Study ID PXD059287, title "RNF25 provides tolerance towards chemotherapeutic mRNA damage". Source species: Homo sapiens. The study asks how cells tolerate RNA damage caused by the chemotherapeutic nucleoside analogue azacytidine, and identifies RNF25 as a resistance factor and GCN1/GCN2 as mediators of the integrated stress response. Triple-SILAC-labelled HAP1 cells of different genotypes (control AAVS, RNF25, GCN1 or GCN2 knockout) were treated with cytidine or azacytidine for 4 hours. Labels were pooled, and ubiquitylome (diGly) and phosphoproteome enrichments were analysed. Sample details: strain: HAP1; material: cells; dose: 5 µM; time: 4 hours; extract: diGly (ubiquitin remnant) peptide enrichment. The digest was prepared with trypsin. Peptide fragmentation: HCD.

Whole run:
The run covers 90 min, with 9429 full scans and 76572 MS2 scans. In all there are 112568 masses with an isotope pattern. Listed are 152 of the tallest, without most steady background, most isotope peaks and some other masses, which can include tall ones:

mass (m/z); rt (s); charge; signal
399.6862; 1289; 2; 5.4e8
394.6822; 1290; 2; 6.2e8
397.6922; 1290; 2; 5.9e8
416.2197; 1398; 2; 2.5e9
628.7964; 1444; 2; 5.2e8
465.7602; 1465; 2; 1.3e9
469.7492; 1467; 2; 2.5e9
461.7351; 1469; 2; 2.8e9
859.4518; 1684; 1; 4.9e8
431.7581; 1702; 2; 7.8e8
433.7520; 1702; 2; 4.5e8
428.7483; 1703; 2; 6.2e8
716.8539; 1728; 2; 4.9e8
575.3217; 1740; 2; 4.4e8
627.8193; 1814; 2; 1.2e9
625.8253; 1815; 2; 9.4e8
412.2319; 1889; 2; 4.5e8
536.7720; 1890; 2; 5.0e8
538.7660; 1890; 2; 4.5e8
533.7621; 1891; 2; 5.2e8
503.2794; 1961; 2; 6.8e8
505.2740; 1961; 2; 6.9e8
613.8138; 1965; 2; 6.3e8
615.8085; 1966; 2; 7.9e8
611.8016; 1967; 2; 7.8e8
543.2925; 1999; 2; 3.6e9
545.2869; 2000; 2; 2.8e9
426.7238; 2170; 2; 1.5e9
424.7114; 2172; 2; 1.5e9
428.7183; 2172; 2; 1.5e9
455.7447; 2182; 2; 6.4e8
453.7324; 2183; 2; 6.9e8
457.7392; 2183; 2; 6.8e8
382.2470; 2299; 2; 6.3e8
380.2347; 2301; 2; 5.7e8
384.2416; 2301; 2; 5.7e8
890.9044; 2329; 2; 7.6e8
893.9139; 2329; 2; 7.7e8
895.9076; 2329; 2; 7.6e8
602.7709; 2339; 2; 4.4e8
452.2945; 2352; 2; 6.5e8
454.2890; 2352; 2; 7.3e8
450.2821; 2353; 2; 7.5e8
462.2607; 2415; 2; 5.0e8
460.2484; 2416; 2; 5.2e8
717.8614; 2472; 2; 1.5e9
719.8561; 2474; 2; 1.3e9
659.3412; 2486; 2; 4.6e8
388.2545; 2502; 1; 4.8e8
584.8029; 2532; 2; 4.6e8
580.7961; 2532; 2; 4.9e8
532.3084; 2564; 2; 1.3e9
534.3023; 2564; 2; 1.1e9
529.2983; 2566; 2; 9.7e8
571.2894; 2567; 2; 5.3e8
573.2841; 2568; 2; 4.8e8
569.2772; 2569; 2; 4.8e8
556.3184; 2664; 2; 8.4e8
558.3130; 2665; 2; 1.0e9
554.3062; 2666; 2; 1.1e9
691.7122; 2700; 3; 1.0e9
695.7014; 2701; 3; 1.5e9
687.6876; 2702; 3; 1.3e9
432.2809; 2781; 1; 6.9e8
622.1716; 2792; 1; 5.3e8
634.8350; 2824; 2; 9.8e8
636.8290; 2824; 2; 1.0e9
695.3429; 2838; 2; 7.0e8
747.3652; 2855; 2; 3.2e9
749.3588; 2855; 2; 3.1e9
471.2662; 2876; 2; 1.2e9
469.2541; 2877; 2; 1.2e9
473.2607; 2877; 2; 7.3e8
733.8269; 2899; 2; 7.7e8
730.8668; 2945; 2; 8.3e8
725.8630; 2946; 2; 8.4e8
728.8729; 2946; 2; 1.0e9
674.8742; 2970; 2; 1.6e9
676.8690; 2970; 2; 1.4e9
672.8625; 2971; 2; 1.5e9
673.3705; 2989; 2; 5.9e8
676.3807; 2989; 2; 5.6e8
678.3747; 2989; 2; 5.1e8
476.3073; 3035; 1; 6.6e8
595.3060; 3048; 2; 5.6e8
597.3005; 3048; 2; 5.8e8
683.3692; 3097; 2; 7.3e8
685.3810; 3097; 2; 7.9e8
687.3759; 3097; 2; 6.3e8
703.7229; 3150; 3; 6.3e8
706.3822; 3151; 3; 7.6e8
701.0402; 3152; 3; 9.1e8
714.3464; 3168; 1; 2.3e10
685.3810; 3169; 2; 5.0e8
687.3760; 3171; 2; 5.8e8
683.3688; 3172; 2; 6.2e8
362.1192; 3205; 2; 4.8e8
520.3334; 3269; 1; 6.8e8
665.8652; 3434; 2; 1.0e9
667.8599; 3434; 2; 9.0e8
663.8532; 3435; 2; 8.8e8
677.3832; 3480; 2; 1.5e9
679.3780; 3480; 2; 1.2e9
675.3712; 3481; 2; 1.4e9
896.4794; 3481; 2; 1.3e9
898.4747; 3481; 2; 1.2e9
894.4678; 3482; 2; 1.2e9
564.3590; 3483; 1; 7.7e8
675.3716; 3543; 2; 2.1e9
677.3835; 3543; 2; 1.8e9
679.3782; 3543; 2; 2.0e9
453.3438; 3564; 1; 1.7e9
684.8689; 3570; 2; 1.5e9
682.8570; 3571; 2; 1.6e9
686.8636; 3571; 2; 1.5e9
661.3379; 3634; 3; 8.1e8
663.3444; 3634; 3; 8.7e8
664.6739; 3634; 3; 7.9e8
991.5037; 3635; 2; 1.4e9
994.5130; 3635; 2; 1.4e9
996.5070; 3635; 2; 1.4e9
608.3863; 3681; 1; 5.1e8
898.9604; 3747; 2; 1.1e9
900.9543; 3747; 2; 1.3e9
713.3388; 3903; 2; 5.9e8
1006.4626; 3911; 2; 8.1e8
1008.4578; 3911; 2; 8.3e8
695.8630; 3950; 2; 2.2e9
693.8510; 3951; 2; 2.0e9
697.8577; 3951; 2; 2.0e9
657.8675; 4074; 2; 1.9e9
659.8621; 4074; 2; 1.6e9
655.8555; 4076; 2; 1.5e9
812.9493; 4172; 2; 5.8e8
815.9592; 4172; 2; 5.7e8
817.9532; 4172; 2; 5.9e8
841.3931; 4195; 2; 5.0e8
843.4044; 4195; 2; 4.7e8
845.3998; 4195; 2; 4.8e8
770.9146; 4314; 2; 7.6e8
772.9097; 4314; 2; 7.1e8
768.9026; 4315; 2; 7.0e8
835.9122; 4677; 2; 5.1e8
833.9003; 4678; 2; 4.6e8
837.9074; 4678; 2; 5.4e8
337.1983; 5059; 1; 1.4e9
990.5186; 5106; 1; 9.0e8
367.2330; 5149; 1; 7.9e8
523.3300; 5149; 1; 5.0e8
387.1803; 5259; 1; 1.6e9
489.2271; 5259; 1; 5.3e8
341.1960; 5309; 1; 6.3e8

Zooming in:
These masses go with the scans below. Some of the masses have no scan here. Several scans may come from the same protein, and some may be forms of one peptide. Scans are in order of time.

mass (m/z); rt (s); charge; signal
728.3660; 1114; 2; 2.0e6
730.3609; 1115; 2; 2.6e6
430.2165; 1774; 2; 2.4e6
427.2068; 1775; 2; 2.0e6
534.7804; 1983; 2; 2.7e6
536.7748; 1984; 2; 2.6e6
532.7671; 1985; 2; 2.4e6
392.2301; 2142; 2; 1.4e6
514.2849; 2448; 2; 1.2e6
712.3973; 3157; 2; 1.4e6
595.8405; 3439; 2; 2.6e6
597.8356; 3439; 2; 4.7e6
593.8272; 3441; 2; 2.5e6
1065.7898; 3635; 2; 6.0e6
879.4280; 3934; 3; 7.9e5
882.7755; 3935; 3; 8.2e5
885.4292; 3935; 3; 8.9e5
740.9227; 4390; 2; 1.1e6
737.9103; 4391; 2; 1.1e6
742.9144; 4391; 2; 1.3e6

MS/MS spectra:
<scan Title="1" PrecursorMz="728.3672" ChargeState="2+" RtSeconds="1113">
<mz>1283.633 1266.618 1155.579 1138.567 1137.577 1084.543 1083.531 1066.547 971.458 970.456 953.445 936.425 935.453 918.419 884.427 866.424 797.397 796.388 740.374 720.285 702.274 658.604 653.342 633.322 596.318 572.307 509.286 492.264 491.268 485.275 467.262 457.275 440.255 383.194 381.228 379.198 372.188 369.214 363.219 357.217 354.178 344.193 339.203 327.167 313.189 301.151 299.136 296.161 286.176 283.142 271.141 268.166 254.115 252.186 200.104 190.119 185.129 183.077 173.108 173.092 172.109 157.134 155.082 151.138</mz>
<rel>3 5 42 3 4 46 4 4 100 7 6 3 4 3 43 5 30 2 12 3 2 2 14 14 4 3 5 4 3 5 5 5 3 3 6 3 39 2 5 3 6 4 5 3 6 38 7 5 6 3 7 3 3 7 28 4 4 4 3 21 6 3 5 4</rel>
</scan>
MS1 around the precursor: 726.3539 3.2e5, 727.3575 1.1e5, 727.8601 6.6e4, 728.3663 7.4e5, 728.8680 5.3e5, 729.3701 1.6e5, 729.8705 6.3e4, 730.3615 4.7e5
Assignments: 971.458 is y10; 1084.543 is y11; 884.427 is y9; 1155.579 is y12; 372.188 is b4; 301.151 is b3; 797.397 is y8; 200.104 is int(AQ); 173.092 is b2; 653.342 is y6; 633.322 is y13-H2O²⁺; 740.374 is y7; 252.186 is y2; 271.141 is int(AQA); 953.445 is y10-H2O; 172.109 is int(AQ-CO); 381.228 is y3; 354.178 is b4-H2O; 313.189 is int(QAL); 363.219 is y3-H2O; 467.262 is b5-H2O; 866.424 is y9-H2O; 509.286 is y4; 155.082 is b2-H2O; 1266.618 is y13-NH3; 485.275 is b5; 457.275 is a5; 596.318 is y5; 344.193 is a4; 1137.577 is y12-H2O; 492.264 is y4-NH3; 185.129 is int(AL); 151.138 is y1; 283.142 is b3-H2O; 1283.633 is y13; 572.307 is b6; 157.134 is int(AL-CO)
Top candidate: TAQALSSGSGSQETK(+4.03) (99%)
Protein: Serine/threonine-protein kinase OSR1 (OXSR1, O95747)

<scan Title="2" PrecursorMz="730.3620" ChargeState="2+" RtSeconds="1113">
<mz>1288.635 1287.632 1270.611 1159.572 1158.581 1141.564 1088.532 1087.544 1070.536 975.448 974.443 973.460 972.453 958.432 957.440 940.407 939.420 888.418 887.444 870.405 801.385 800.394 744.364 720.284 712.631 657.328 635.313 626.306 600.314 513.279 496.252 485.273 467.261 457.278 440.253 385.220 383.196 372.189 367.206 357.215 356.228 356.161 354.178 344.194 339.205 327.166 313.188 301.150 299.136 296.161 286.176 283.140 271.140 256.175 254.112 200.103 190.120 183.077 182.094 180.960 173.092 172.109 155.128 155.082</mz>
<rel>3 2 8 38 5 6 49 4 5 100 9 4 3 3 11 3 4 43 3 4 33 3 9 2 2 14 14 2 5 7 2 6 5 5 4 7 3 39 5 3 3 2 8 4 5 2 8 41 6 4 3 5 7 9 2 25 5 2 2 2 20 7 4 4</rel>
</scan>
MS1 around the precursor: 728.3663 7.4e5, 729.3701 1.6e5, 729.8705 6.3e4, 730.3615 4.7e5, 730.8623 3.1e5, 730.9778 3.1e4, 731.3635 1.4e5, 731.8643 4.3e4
Compared with scan 1, the neutral mass is about 3.99 Da heavier. Recurring here: scan 1's b2, b3, b4 and b5. Shifted by that mass: that scan's y1 to 155.128, y2 to 256.175, y3 to 385.220, y4 to 513.279, y5 to 600.314.
Assignments: 975.448 is y10; 1088.532 is y11; 888.418 is y9; 301.150 is b3; 372.189 is b4; 1159.572 is y12; 801.385 is y8; 200.103 is int(AQ); 173.092 is b2; 657.328 is y6; 635.313 is y13-H2O²⁺; 957.440 is y10-H2O; 256.175 is y2; 744.364 is y7; 313.188 is int(QAL); 354.178 is b4-H2O; 1270.611 is y13-NH3; 385.220 is y3; 172.109 is int(AQ-CO); 271.140 is int(AQA); 513.279 is y4; 1141.564 is y12-H2O; 485.273 is b5; 457.278 is a5; 283.140 is b3-H2O; 467.261 is b5-H2O; 600.314 is y5; 367.206 is y3-H2O; 155.128 is y1; 155.082 is b2-H2O; 870.405 is y9-H2O; 344.194 is a4; 958.432 is y10-NH3; 1288.635 is y13 13C; 1287.632 is y13; 496.252 is y4-NH3
Top candidate: TAQALSSGSGSQETK(+8.01) (99%)
Protein: Serine/threonine-protein kinase OSR1 (OXSR1, O95747)

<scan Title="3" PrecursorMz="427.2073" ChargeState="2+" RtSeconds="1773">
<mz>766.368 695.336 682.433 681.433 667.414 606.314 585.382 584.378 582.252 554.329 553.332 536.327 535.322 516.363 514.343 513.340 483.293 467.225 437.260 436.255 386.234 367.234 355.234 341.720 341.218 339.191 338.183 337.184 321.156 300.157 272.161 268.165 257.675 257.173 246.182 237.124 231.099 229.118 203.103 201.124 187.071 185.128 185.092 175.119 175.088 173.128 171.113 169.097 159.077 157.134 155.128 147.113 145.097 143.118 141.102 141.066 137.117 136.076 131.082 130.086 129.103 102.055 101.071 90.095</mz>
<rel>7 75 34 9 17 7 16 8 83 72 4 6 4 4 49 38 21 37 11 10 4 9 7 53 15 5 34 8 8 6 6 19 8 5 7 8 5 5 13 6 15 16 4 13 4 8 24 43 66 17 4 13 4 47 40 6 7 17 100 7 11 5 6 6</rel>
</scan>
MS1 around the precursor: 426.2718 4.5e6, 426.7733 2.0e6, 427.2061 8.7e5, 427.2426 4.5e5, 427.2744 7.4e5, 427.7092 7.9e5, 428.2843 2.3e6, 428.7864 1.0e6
Assignments: 131.082 is a2; 582.252 is y4; 695.336 is y5; 159.077 is b2; 467.225 is y3; 338.183 is y2; 136.076 is immonium Y; 175.119 is y1; 321.156 is y2-NH3; 766.368 is y6; 141.066 is b2-H2O; 300.157 is int(ALD); 272.161 is b3; 102.055 is immonium E
Top candidate: SALDEYR (99%)
Protein: Active regulator of SIRT1 (RPS19BP1, Q86WX3)
Further peaks fit a co-eluting peptide: VAPAPAVVK [z=2] - 147.113 is y1; 171.113 is b2; 246.182 is y2; 268.165 is b3; 436.255 is b5; 513.340 is y5; 584.378 is y6; 681.433 is y7

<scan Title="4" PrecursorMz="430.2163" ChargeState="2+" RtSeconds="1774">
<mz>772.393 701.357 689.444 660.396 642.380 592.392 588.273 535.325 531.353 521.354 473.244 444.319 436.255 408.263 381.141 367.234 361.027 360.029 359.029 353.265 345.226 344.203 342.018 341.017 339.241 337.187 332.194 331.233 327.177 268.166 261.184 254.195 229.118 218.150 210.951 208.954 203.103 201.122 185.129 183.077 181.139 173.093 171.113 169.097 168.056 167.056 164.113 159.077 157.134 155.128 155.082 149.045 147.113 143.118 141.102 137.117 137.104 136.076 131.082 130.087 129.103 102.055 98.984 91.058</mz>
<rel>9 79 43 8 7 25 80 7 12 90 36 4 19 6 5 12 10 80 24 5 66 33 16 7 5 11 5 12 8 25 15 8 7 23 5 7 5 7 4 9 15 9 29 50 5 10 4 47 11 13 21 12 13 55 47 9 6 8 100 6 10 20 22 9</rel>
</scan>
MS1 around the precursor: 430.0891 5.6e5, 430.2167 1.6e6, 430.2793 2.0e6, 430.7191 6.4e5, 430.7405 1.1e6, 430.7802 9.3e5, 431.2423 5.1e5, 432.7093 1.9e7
Compared with scan 3, this peptide measures about 6.02 Da heavier. The peaks in common include scan 3's b2. Moved by the same mass: scan 3's y1 to 181.139, y2 to 344.203, y3 to 473.244, y4 to 588.273, y5 to 701.357.
Assignments: 131.082 is a2; 588.273 is y4; 701.357 is y5; 159.077 is b2; 473.244 is y3; 344.203 is y2; 102.055 is immonium E; 181.139 is y1; 772.393 is y6; 327.177 is y2-NH3; 136.076 is immonium Y; 164.113 is y1-NH3
Top candidate: SALDEYR(+6.02) (99%)
Protein: Active regulator of SIRT1 (RPS19BP1, Q86WX3)

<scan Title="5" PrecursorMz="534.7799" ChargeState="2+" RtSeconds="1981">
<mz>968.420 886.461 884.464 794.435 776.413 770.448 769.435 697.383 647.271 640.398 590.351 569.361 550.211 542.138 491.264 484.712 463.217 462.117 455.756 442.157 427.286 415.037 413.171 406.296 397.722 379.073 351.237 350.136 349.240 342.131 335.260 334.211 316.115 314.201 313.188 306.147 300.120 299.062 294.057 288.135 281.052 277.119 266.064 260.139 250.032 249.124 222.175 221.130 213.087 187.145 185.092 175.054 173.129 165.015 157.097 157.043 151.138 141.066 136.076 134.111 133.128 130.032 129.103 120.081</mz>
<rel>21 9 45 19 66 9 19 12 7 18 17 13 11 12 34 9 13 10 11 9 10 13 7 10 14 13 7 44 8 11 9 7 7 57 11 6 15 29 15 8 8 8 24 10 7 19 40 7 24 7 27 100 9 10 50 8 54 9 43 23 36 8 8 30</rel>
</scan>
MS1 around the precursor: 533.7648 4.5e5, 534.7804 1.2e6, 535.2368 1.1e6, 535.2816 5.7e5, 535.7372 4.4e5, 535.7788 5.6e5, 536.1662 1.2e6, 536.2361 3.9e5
Assignments: 151.138 is y1; 157.097 is a2; 884.464 is y8; 136.076 is immonium Y; 222.175 is y2; 133.128 is y1-H2O; 491.264 is y9²⁺; 185.092 is b2; 134.111 is y1-NH3; 769.435 is y7; 640.398 is y6; 300.120 is b3; 569.361 is y5; 342.131 is int(PDE); 406.296 is y4; 335.260 is y3; 647.271 is int(PDEAYA); 316.115 is int(DEA); 413.171 is int(PDEA); 306.147 is int(AYA)
Top candidate: SPDEAYAIAK(+4.03) (99%)
Protein: Succinate--CoA ligase [ADP-forming] subunit beta, mitochondrial (SUCLA2, Q9P2R7)

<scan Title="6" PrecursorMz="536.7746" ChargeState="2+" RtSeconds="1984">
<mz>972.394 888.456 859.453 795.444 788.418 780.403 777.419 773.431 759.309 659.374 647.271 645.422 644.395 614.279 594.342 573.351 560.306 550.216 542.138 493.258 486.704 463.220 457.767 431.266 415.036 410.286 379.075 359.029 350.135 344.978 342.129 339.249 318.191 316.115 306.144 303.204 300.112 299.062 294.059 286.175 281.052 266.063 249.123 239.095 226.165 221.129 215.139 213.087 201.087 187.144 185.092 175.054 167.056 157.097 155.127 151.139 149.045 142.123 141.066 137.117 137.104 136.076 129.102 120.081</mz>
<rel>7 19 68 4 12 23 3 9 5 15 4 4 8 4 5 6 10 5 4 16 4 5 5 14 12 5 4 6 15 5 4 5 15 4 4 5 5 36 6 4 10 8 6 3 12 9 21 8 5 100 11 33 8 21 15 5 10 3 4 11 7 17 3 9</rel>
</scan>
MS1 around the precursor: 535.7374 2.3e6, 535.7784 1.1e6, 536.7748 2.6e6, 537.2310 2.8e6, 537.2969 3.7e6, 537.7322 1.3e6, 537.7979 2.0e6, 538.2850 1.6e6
Against scan 5, the neutral mass is about 3.99 Da heavier. Shared peaks include that scan's b2. Shifted by that mass: that scan's y1 to 155.127, y2 to 226.165, y3 to 339.249, y4 to 410.286, y5 to 573.351.
Assignments: 157.097 is a2; 888.456 is y8; 136.076 is immonium Y; 493.258 is y9²⁺; 155.127 is y1; 226.165 is y2; 185.092 is b2; 137.117 is y1-H2O; 773.431 is y7; 573.351 is y5; 410.286 is y4; 339.249 is y3
Top candidate: SPDEAYAIAK(+8.01) (99%)
Protein: Succinate--CoA ligase [ADP-forming] subunit beta, mitochondrial (SUCLA2, Q9P2R7)

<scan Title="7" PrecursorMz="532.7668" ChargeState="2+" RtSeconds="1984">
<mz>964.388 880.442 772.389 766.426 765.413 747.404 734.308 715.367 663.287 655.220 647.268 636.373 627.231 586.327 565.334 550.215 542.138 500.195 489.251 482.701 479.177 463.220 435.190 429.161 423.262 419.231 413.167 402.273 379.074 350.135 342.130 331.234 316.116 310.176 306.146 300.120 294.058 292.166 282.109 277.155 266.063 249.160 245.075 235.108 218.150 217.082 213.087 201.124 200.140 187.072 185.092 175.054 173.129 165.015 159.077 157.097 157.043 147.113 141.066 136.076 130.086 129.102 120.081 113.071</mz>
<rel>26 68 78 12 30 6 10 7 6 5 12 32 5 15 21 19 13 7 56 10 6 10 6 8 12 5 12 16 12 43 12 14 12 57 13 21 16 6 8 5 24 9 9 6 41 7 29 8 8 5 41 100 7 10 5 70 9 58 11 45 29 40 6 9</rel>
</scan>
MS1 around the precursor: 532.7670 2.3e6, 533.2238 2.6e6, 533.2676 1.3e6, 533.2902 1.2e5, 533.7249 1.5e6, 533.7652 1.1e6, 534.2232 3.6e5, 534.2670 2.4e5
Against scan 5, the neutral mass is about 4.03 Da lighter. The peaks in common include that scan's b2 and b3. Moved by the same mass: that scan's y1 to 147.113, y2 to 218.150, y3 to 331.234, y4 to 402.273, y5 to 565.334.
Assignments: 157.097 is a2; 880.442 is y8; 147.113 is y1; 310.176 is y6-NH3²⁺; 489.251 is y9²⁺; 136.076 is immonium Y; 185.092 is b2; 218.150 is y2; 129.102 is y1-H2O; 636.373 is y6; 765.413 is y7; 130.086 is y1-NH3; 213.087 is int(PD); 565.334 is y5; 300.120 is b3; 402.273 is y4; 331.234 is y3; 306.146 is int(AYA); 316.116 is int(DEA); 342.130 is int(PDE); 647.268 is int(PDEAYA); 413.167 is int(PDEA); 245.075 is int(DE); 282.109 is b3-H2O; 200.140 is y2-H2O; 201.124 is y2-NH3; 429.161 is b4; 500.195 is b5; 217.082 is int(DE-CO); 747.404 is y7-H2O; 235.108 is int(AY); 435.190 is int(EAYA); 479.177 is int(DEAY); 419.231 is int(AYAI)
Top candidate: SPDEAYAIAK (99%)
Protein: Succinate--CoA ligase [ADP-forming] subunit beta, mitochondrial (SUCLA2, Q9P2R7)

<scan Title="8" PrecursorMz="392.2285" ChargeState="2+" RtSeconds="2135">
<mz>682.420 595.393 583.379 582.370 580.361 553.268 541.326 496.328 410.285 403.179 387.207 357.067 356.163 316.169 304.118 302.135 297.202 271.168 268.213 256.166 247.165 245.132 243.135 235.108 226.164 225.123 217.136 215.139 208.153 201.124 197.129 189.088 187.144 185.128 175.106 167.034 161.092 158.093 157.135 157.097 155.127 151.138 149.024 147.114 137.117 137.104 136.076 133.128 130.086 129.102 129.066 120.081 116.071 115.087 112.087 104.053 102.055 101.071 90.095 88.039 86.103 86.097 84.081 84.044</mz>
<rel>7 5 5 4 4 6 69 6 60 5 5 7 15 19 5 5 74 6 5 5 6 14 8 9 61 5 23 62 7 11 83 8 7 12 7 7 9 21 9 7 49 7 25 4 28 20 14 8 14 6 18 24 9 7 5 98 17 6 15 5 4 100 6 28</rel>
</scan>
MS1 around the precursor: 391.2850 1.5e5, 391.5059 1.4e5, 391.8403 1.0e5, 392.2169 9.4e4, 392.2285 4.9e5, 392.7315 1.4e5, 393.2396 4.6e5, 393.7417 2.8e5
Assignments: 86.097 is immonium L/I; 104.053 is immonium M; 297.202 is y3; 541.326 is y5; 215.139 is a2; 226.164 is y2; 410.285 is y4; 155.127 is y1; 137.117 is y1-H2O; 84.044 is immonium E-H2O; 217.136 is int(IM-CO); 316.169 is int(MLA); 102.055 is a1; 356.163 is b3-H2O; 245.132 is int(IM); 185.128 is int(LA); 157.135 is int(LA-CO); 243.135 is b2; 208.153 is y2-H2O; 271.168 is y5²⁺; 256.166 is int(LAA); 225.123 is b2-H2O; 387.207 is int(MLAA)
Top candidate: EIMLAAK(+8.01) (99%)
Protein: Cytochrome c oxidase subunit 5B, mitochondrial (COX5B, P10606)

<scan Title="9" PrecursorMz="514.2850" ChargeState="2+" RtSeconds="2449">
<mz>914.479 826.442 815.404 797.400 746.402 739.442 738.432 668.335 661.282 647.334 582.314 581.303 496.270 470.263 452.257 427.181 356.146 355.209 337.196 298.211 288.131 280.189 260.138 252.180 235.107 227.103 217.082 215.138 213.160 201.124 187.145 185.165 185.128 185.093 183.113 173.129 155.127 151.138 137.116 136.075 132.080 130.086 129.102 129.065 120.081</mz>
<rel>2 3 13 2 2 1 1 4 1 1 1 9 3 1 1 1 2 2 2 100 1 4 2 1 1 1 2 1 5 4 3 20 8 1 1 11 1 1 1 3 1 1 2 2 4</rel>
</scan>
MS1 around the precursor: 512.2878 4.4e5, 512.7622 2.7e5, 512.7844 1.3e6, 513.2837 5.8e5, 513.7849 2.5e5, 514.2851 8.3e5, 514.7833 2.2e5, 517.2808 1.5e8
Assignments: 185.165 is a2; 815.404 is y7; 581.303 is y5; 213.160 is b2; 668.335 is y6; 120.081 is immonium F; 356.146 is int(PEE); 797.400 is y7-H2O; 914.479 is y8; 337.196 is y3-H2O; 355.209 is y3; 427.181 is int(PEEA); 137.116 is y1-H2O; 155.127 is y1
Top candidate: IVFSPEEAK(+8.01) (99%)
Protein: Succinate--CoA ligase [ADP-forming] subunit beta, mitochondrial (SUCLA2, Q9P2R7)

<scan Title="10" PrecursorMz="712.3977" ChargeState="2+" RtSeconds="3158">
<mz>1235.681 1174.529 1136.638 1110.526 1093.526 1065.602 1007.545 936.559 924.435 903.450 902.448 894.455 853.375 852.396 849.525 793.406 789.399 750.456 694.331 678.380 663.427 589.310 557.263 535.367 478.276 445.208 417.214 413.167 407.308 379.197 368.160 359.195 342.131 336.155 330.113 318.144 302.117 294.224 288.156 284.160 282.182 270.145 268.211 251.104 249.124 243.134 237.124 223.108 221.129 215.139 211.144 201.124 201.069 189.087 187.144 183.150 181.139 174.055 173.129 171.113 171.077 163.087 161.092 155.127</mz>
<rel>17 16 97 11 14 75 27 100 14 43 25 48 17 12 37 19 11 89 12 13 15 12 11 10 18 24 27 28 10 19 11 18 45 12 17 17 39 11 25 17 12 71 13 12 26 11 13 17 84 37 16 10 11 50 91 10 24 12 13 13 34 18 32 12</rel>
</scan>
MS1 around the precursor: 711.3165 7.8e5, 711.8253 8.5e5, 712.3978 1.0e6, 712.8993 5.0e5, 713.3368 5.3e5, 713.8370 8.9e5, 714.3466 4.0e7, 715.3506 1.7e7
Assignments: 936.559 is y8; 1136.638 is y10; 750.456 is y6; 1065.602 is y9; 270.145 is b3-H2O; 189.087 is b2; 849.525 is y7; 171.077 is b2-H2O; 161.092 is a2; 288.156 is b3; 181.139 is y1; 359.195 is b4; 663.427 is y5; 171.113 is int(VA); 173.129 is int(TV-CO); 557.263 is b6-H2O; 294.224 is y2; 201.124 is int(TV); 407.308 is y3; 535.367 is y4
Top candidate: STVAESVSQQILR(+6.02) (99%)
Protein: Active regulator of SIRT1 (RPS19BP1, Q86WX3)

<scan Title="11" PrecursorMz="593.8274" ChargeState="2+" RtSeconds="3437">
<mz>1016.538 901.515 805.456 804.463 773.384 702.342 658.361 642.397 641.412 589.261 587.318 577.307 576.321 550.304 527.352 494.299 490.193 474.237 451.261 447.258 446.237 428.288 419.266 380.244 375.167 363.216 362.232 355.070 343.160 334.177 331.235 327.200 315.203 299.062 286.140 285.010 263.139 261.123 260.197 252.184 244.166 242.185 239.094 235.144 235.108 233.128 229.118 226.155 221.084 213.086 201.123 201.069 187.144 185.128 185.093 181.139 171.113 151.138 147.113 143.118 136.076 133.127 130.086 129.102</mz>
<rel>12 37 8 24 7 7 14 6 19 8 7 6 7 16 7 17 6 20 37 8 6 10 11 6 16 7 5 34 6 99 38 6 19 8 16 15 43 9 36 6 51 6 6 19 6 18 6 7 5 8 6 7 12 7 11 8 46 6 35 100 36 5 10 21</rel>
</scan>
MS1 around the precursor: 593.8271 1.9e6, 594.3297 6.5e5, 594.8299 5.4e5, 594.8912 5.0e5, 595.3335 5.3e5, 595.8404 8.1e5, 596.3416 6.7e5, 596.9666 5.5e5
Assignments: 143.118 is a2; 244.166 is y2; 171.113 is b2; 901.515 is y8; 451.261 is y8²⁺; 136.076 is immonium Y; 147.113 is y1; 804.463 is y7; 129.102 is y1-H2O; 474.237 is int(PYNV); 315.203 is y3; 286.140 is b3; 375.167 is int(PYN); 658.361 is int(PYNVLA); 1016.538 is y9; 428.288 is y4; 130.086 is y1-NH3; 226.155 is y2-H2O; 527.352 is y5; 587.318 is int(PYNVL); 490.193 is int(DPYN)
Top candidate: GLDPYNVLAPK (99%)
Protein: Cytochrome c oxidase subunit 5B, mitochondrial (COX5B, P10606)

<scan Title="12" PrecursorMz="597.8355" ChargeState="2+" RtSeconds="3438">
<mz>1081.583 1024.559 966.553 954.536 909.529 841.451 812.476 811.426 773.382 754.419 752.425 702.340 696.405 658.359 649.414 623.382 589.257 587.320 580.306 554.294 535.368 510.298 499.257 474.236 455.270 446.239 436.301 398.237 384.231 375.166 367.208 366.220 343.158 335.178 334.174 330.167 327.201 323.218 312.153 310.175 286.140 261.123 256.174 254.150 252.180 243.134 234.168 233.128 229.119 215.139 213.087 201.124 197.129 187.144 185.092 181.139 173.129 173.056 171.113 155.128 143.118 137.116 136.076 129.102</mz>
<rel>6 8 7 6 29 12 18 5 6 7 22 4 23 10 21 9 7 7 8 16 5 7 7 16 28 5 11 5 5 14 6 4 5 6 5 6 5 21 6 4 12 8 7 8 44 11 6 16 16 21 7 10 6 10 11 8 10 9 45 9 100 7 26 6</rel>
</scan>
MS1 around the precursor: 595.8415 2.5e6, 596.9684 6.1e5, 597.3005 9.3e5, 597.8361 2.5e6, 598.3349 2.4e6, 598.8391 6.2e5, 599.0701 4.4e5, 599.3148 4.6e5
Against scan 11, the neutral mass is about 8.02 Da heavier. The peaks in common include that scan's b2 and b3. Shifted by that mass: scan 11's y1 to 155.128, y2 to 252.180, y3 to 323.218, y4 to 436.301, y5 to 535.368.
Assignments: 143.118 is a2; 171.113 is b2; 252.180 is y2; 909.529 is y8; 455.270 is y8²⁺; 136.076 is immonium Y; 323.218 is y3; 649.414 is y6; 812.476 is y7; 229.119 is int(LD); 474.236 is int(PYNV); 233.128 is int(PY-CO); 375.166 is int(PYN); 286.140 is b3; 185.092 is int(DP-CO); 436.301 is y4; 201.124 is int(LD-CO); 658.359 is int(PYNVLA); 155.128 is y1; 1024.559 is y9; 261.123 is int(PY); 587.320 is int(PYNVL); 213.087 is int(DP); 137.116 is y1-H2O; 234.168 is y2-H2O; 398.237 is int(NVLA); 327.201 is int(NVL); 535.368 is y5
Top candidate: GLDPYNVLAPK(+8.01) (99%)
Protein: Cytochrome c oxidase subunit 5B, mitochondrial (COX5B, P10606)

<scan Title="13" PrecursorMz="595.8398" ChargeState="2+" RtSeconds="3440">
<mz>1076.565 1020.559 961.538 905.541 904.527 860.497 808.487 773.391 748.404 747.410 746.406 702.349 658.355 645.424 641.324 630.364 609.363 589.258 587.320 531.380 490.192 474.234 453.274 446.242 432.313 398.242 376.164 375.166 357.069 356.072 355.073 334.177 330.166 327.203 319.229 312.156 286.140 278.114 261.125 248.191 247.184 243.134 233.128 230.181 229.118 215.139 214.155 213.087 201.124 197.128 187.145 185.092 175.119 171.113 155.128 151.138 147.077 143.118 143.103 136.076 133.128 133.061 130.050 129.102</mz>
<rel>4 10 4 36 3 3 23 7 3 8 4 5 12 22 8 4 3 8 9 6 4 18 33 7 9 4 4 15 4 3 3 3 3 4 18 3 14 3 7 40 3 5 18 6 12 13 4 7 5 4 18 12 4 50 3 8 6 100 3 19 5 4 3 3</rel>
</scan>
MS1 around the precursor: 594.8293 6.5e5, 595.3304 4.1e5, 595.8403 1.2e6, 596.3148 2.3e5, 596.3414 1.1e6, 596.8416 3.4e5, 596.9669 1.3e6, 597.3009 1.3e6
Compared with scan 11, the neutral mass is about 4.02 Da heavier. Recurring here: scan 11's b2 and b3. Moved by the same mass: that scan's y1 to 151.138, y2 to 248.191, y3 to 319.229, y4 to 432.313, y5 to 531.380.
Assignments: 143.118 is a2; 171.113 is b2; 248.191 is y2; 905.541 is y8; 453.274 is y8²⁺; 808.487 is y7; 645.424 is y6; 136.076 is immonium Y; 474.234 is int(PYNV); 319.229 is y3; 233.128 is int(PY-CO); 375.166 is int(PYN); 286.140 is b3; 229.118 is int(LD); 658.355 is int(PYNVLA); 185.092 is int(DP-CO); 1020.559 is y9; 432.313 is y4; 587.320 is int(PYNVL); 151.138 is y1; 261.125 is int(PY); 213.087 is int(DP); 230.181 is y2-H2O; 531.380 is y5; 133.128 is y1-H2O; 201.124 is int(LD-CO); 490.192 is int(DPYN); 398.242 is int(NVLA); 327.203 is int(NVL); 278.114 is int(YN)
Top candidate: GLDPYNVLAPK(+4.03) (99%)
Protein: Cytochrome c oxidase subunit 5B, mitochondrial (COX5B, P10606)

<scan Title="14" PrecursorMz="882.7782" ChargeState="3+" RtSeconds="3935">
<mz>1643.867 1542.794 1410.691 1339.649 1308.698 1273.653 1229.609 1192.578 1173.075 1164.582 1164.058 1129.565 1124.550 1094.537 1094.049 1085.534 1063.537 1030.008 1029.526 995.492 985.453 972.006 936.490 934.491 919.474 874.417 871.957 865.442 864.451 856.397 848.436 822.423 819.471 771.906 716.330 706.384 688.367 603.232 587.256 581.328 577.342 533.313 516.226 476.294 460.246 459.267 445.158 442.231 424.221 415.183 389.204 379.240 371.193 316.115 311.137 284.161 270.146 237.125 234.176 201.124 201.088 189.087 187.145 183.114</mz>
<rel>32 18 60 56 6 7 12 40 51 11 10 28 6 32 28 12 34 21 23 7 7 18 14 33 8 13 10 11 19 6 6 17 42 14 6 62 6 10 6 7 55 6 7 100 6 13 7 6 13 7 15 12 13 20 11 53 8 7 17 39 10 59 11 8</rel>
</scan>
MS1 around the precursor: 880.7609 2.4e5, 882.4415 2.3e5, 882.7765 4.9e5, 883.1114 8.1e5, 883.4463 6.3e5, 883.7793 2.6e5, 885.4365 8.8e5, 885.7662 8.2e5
Assignments: 476.294 is y4; 706.384 is y6; 1410.691 is y12; 189.087 is b2; 1339.649 is y11; 577.342 is y5; 284.161 is b3-H2O; 1173.075 is y21²⁺; 819.471 is y7; 1192.578 is y10; 201.124 is int(SL); 1063.537 is y9; 934.491 is y8; 1643.867 is y14; 1129.565 is y20²⁺; 1094.049 is y19²⁺; 1029.526 is y18²⁺; 316.115 is int(AED); 1542.794 is y13; 972.006 is y17²⁺; 822.423 is y14²⁺; 234.176 is int(TK(+4.03)); 389.204 is b4; 771.906 is y13²⁺; 936.490 is y16²⁺; 459.267 is y4-NH3; 371.193 is b4-H2O; 1085.534 is y19-NH3²⁺; 1229.609 is y22²⁺; 379.240 is y3; 1164.582 is y21-NH3²⁺; 201.088 is int(AE); 871.957 is y15²⁺; 1164.058 is y21-H2O²⁺; 183.114 is int(SL-H2O); 415.183 is int(DAEV); 985.453 is b10-H2O; 445.158 is int(EDAE); 460.246 is b5; 688.367 is y6-H2O; 442.231 is b5-H2O
Top candidate: TSLSAEDAEVTK(+4.03)AFEEDIETPPTR(+6.02) (99%)
Protein: Chromodomain-helicase-DNA-binding protein 7 (CHD7, Q9P2D1)

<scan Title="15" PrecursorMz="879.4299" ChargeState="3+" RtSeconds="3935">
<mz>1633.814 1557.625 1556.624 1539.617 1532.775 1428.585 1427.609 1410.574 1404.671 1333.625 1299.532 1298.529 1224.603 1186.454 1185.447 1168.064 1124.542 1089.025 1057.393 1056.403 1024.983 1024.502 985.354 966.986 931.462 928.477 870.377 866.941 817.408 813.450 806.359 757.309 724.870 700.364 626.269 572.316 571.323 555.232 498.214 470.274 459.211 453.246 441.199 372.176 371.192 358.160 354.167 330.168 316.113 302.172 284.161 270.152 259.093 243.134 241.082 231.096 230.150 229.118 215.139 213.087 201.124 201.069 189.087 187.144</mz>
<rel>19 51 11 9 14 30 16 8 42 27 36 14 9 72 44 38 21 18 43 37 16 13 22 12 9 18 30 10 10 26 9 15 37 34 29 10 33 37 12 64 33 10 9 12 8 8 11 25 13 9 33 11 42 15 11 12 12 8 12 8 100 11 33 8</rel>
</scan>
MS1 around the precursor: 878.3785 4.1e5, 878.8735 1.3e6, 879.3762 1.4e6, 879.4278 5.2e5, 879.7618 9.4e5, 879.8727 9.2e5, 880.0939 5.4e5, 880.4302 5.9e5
Relative to scan 14, the neutral mass is about 10.04 Da lighter. The peaks in common include that scan's b2. Moved by the same mass, divided by the ion's charge: scan 14's y13 to 1532.775, y14 to 1633.814, y14²⁺ to 817.408, y15²⁺ to 866.941, y16²⁺ to 931.462.
Assignments: 470.274 is y4; 1404.671 is y12; 1168.064 is y21²⁺; 700.364 is y6; 284.161 is b3-H2O; 571.323 is y5; 459.211 is int(DIET); 189.087 is b2; 1333.625 is y11; 813.450 is y7; 330.168 is int(EVT); 1124.542 is y20²⁺; 1633.814 is y14; 928.477 is y8; 1089.025 is y19²⁺; 1024.983 is b19-NH3²⁺; 1532.775 is y13; 1024.502 is y18²⁺; 316.113 is int(AED); 966.986 is y17²⁺; 817.408 is y14²⁺; 453.246 is y4-NH3; 866.941 is y15²⁺; 302.172 is b3; 931.462 is y16²⁺; 1224.603 is y22²⁺; 371.192 is b4-H2O; 358.160 is int(EDI)
Top candidate: TSLSAEDAEVTKAFEEDIETPPTR (99%)
Protein: Chromodomain-helicase-DNA-binding protein 7 (CHD7, Q9P2D1)

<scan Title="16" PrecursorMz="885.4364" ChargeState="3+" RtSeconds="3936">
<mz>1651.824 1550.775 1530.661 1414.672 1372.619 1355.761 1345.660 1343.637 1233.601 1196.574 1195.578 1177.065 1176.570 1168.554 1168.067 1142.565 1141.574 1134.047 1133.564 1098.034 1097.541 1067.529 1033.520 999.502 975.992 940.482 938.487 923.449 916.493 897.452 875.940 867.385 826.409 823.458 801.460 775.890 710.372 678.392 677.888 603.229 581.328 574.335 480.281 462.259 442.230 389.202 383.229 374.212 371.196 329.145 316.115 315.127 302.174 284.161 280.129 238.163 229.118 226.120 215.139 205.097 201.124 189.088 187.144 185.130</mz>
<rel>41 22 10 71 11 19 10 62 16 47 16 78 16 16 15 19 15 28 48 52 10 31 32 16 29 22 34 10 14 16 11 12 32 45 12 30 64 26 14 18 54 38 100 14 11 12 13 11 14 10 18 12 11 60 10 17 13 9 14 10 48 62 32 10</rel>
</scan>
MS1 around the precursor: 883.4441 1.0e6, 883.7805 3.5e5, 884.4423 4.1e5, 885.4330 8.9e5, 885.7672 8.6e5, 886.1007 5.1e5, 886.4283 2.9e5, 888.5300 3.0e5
Compared with scan 15, the neutral mass is about 18.02 Da heavier. Shared peaks include that scan's b2 and b3. Shifted by that mass, divided by the ion's charge: scan 15's y13 to 1550.775, y14 to 1651.824, y14²⁺ to 826.409, y15²⁺ to 875.940, y16²⁺ to 940.482.
Assignments: 480.281 is y4; 1177.065 is y21²⁺; 1414.672 is y12; 710.372 is y6; 1343.637 is y11; 189.088 is b2; 284.161 is b3-H2O; 581.328 is y5; 1098.034 is y19²⁺; 201.124 is int(SL); 1133.564 is y20²⁺; 1196.574 is y10; 823.458 is y7; 1651.824 is y14; 938.487 is y8; 1033.520 is y18²⁺; 826.409 is y14²⁺; 1067.529 is y9; 775.890 is y13²⁺; 975.992 is y17²⁺; 940.482 is y16²⁺; 1550.775 is y13; 316.115 is int(AED); 238.163 is int(TK(+8.01)); 1168.554 is y21-NH3²⁺; 1233.601 is y22²⁺; 1168.067 is y21-H2O²⁺; 371.196 is b4-H2O; 383.229 is y3; 229.118 is int(EV); 389.202 is b4; 875.940 is y15²⁺; 442.230 is b5-H2O; 302.174 is b3; 185.130 is y1
Top candidate: TSLSAEDAEVTK(+8.01)AFEEDIETPPTR(+10.01) (99%)
Protein: Chromodomain-helicase-DNA-binding protein 7 (CHD7, Q9P2D1)

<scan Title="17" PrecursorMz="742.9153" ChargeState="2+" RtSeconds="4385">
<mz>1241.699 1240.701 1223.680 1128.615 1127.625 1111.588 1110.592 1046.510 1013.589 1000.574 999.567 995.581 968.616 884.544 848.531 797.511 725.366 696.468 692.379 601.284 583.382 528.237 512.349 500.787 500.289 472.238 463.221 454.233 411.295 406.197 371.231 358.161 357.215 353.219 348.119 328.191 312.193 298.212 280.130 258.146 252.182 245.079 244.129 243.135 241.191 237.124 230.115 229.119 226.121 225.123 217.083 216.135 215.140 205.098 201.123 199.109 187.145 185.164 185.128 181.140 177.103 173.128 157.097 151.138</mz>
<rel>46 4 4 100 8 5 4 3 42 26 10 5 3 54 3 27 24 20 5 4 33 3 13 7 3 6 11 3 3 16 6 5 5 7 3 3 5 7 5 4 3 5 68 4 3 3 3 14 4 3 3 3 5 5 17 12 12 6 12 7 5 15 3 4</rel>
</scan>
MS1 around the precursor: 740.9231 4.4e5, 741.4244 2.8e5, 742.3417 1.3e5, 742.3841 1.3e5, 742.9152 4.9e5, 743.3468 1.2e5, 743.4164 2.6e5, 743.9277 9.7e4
Assignments: 1128.615 is y10; 244.129 is b3; 884.544 is y8; 1241.699 is y11; 1013.589 is y9; 583.382 is y5; 797.511 is y7; 696.468 is y6; 201.123 is int(LD-CO); 229.119 is int(LD); 512.349 is y4; 185.128 is y1; 187.145 is int(TI-CO); 298.212 is y2; 472.238 is b5; 995.581 is y9-H2O; 215.140 is int(TI); 358.161 is int(LDE); 357.215 is b4; 1111.588 is y10-NH3; 245.079 is int(DE); 1223.680 is y11-H2O; 601.284 is b6; 226.121 is b3-H2O; 157.097 is int(GV); 454.233 is b5-H2O; 411.295 is y3; 217.083 is int(ES); 216.135 is a3
Top candidate: SGVLDESTIATILR(+10.01) (99%)
Protein: Serine/threonine-protein kinase OSR1 (OXSR1, O95747)

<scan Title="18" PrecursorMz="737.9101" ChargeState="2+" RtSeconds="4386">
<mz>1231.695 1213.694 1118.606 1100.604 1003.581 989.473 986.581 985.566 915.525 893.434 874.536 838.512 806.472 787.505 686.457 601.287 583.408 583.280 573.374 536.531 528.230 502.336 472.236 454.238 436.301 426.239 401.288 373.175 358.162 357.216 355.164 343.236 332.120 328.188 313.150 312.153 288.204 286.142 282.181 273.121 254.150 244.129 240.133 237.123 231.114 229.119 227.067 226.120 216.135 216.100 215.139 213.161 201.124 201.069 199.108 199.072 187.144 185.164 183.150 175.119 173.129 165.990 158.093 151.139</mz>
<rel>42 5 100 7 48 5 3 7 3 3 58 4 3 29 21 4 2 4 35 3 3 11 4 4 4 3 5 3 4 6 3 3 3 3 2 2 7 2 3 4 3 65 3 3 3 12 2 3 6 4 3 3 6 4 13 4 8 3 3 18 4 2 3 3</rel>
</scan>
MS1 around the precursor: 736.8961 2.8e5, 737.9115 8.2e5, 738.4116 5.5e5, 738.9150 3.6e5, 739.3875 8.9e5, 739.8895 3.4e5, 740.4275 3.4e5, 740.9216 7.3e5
Against scan 17, this peptide measures about 10.01 Da lighter. Recurring here: scan 17's b3, b4, b5 and b6. Moved by the same mass: scan 17's y1 to 175.119, y2 to 288.204, y3 to 401.288, y4 to 502.336, y5 to 573.374.
Assignments: 1118.606 is y10; 244.129 is b3; 874.536 is y8; 1003.581 is y9; 1231.695 is y11; 573.374 is y5; 787.505 is y7; 686.457 is y6; 175.119 is y1; 229.119 is int(LD); 502.336 is y4; 187.144 is int(TI-CO); 985.566 is y9-H2O; 288.204 is y2; 1100.604 is y10-H2O; 216.135 is a3; 201.124 is int(LD-CO); 357.216 is b4; 401.288 is y3; 358.162 is int(LDE); 472.236 is b5; 601.287 is b6; 328.188 is int(VLD); 213.161 is int(VL); 185.164 is int(VL-CO); 215.139 is int(TI); 226.120 is b3-H2O; 158.093 is y1-NH3
Top candidate: SGVLDESTIATILR (99%)
Protein: Serine/threonine-protein kinase OSR1 (OXSR1, O95747)

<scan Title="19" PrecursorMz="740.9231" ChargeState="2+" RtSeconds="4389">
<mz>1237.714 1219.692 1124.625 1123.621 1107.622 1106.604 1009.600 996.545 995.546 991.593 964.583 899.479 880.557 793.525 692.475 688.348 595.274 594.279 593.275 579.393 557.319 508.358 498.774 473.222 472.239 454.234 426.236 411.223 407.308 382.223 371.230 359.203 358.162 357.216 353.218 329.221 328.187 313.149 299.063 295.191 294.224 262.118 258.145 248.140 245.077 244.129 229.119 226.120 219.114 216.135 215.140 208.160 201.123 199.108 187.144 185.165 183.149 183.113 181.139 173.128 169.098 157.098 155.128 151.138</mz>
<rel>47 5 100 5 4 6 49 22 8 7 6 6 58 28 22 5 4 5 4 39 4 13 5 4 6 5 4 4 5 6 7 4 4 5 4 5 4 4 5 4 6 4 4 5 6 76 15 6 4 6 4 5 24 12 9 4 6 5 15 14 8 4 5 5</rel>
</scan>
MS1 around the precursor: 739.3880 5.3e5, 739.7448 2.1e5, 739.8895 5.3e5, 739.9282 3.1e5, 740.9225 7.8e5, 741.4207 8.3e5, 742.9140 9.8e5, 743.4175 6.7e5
Relative to scan 18, the neutral mass is about 6.03 Da heavier. Shared peaks include scan 18's b3, b4 and b5. Moved by the same mass: that scan's y1 to 181.139, y2 to 294.224, y3 to 407.308, y4 to 508.358, y5 to 579.393.
Assignments: 1124.625 is y10; 244.129 is b3; 880.557 is y8; 1009.600 is y9; 1237.714 is y11; 579.393 is y5; 793.525 is y7; 201.123 is int(LD-CO); 692.475 is y6; 181.139 is y1; 229.119 is int(LD); 508.358 is y4; 187.144 is int(TI-CO); 991.593 is y9-H2O; 472.239 is b5; 294.224 is y2; 1106.604 is y10-H2O; 216.135 is a3; 226.120 is b3-H2O; 245.077 is int(DE); 357.216 is b4; 1219.692 is y11-H2O; 407.308 is y3; 329.221 is a4; 454.234 is b5-H2O; 157.098 is int(GV); 358.162 is int(LDE); 328.187 is int(VLD); 215.140 is int(TI)
Top candidate: SGVLDESTIATILR(+6.02) (99%)
Protein: Serine/threonine-protein kinase OSR1 (OXSR1, O95747)

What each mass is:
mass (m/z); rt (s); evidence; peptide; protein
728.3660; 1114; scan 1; TAQALSSGSGSQETK(+4.03); OXSR1
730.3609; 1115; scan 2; TAQALSSGSGSQETK(+8.01); OXSR1
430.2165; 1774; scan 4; SALDEYR(+6.02); RPS19BP1
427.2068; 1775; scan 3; SALDEYR; RPS19BP1
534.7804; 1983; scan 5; SPDEAYAIAK(+4.03); SUCLA2
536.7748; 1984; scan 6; SPDEAYAIAK(+8.01); SUCLA2
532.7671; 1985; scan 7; SPDEAYAIAK; SUCLA2
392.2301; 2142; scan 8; EIMLAAK(+8.01); COX5B
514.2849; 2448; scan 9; IVFSPEEAK(+8.01); SUCLA2
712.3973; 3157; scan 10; STVAESVSQQILR(+6.02); RPS19BP1
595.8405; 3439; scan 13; GLDPYNVLAPK(+4.03); COX5B
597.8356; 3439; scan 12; GLDPYNVLAPK(+8.01); COX5B
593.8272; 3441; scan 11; GLDPYNVLAPK; COX5B
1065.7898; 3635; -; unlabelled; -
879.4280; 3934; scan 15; TSLSAEDAEVTKAFEEDIETPPTR; CHD7
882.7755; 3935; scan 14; TSLSAEDAEVTK(+4.03)AFEEDIETPPTR(+6.02); CHD7
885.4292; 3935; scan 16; TSLSAEDAEVTK(+8.01)AFEEDIETPPTR(+10.01); CHD7
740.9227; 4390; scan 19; SGVLDESTIATILR(+6.02); OXSR1
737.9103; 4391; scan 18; SGVLDESTIATILR; OXSR1
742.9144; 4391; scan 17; SGVLDESTIATILR(+10.01); OXSR1

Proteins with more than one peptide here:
- Scans 1, 2, 17, 18 and 19: 2 peptides of Serine/threonine-protein kinase OSR1 (OXSR1, O95747). These scans cover residues 115-128 and 417-431 of its 527 residues.
- Scans 3, 4 and 10: 2 peptides of Active regulator of SIRT1 (RPS19BP1, Q86WX3). These scans cover residues 58-64 and 84-96 of its 136 residues.
- Scans 5, 6, 7 and 9: 2 peptides of Succinate--CoA ligase [ADP-forming] subunit beta, mitochondrial (SUCLA2, Q9P2R7). These scans cover residues 79-88 and 121-129 of its 463 residues.
- Scans 8, 11, 12 and 13: 2 peptides of Cytochrome c oxidase subunit 5B, mitochondrial (COX5B, P10606). These scans cover residues 50-56 and 58-68 of its 129 residues.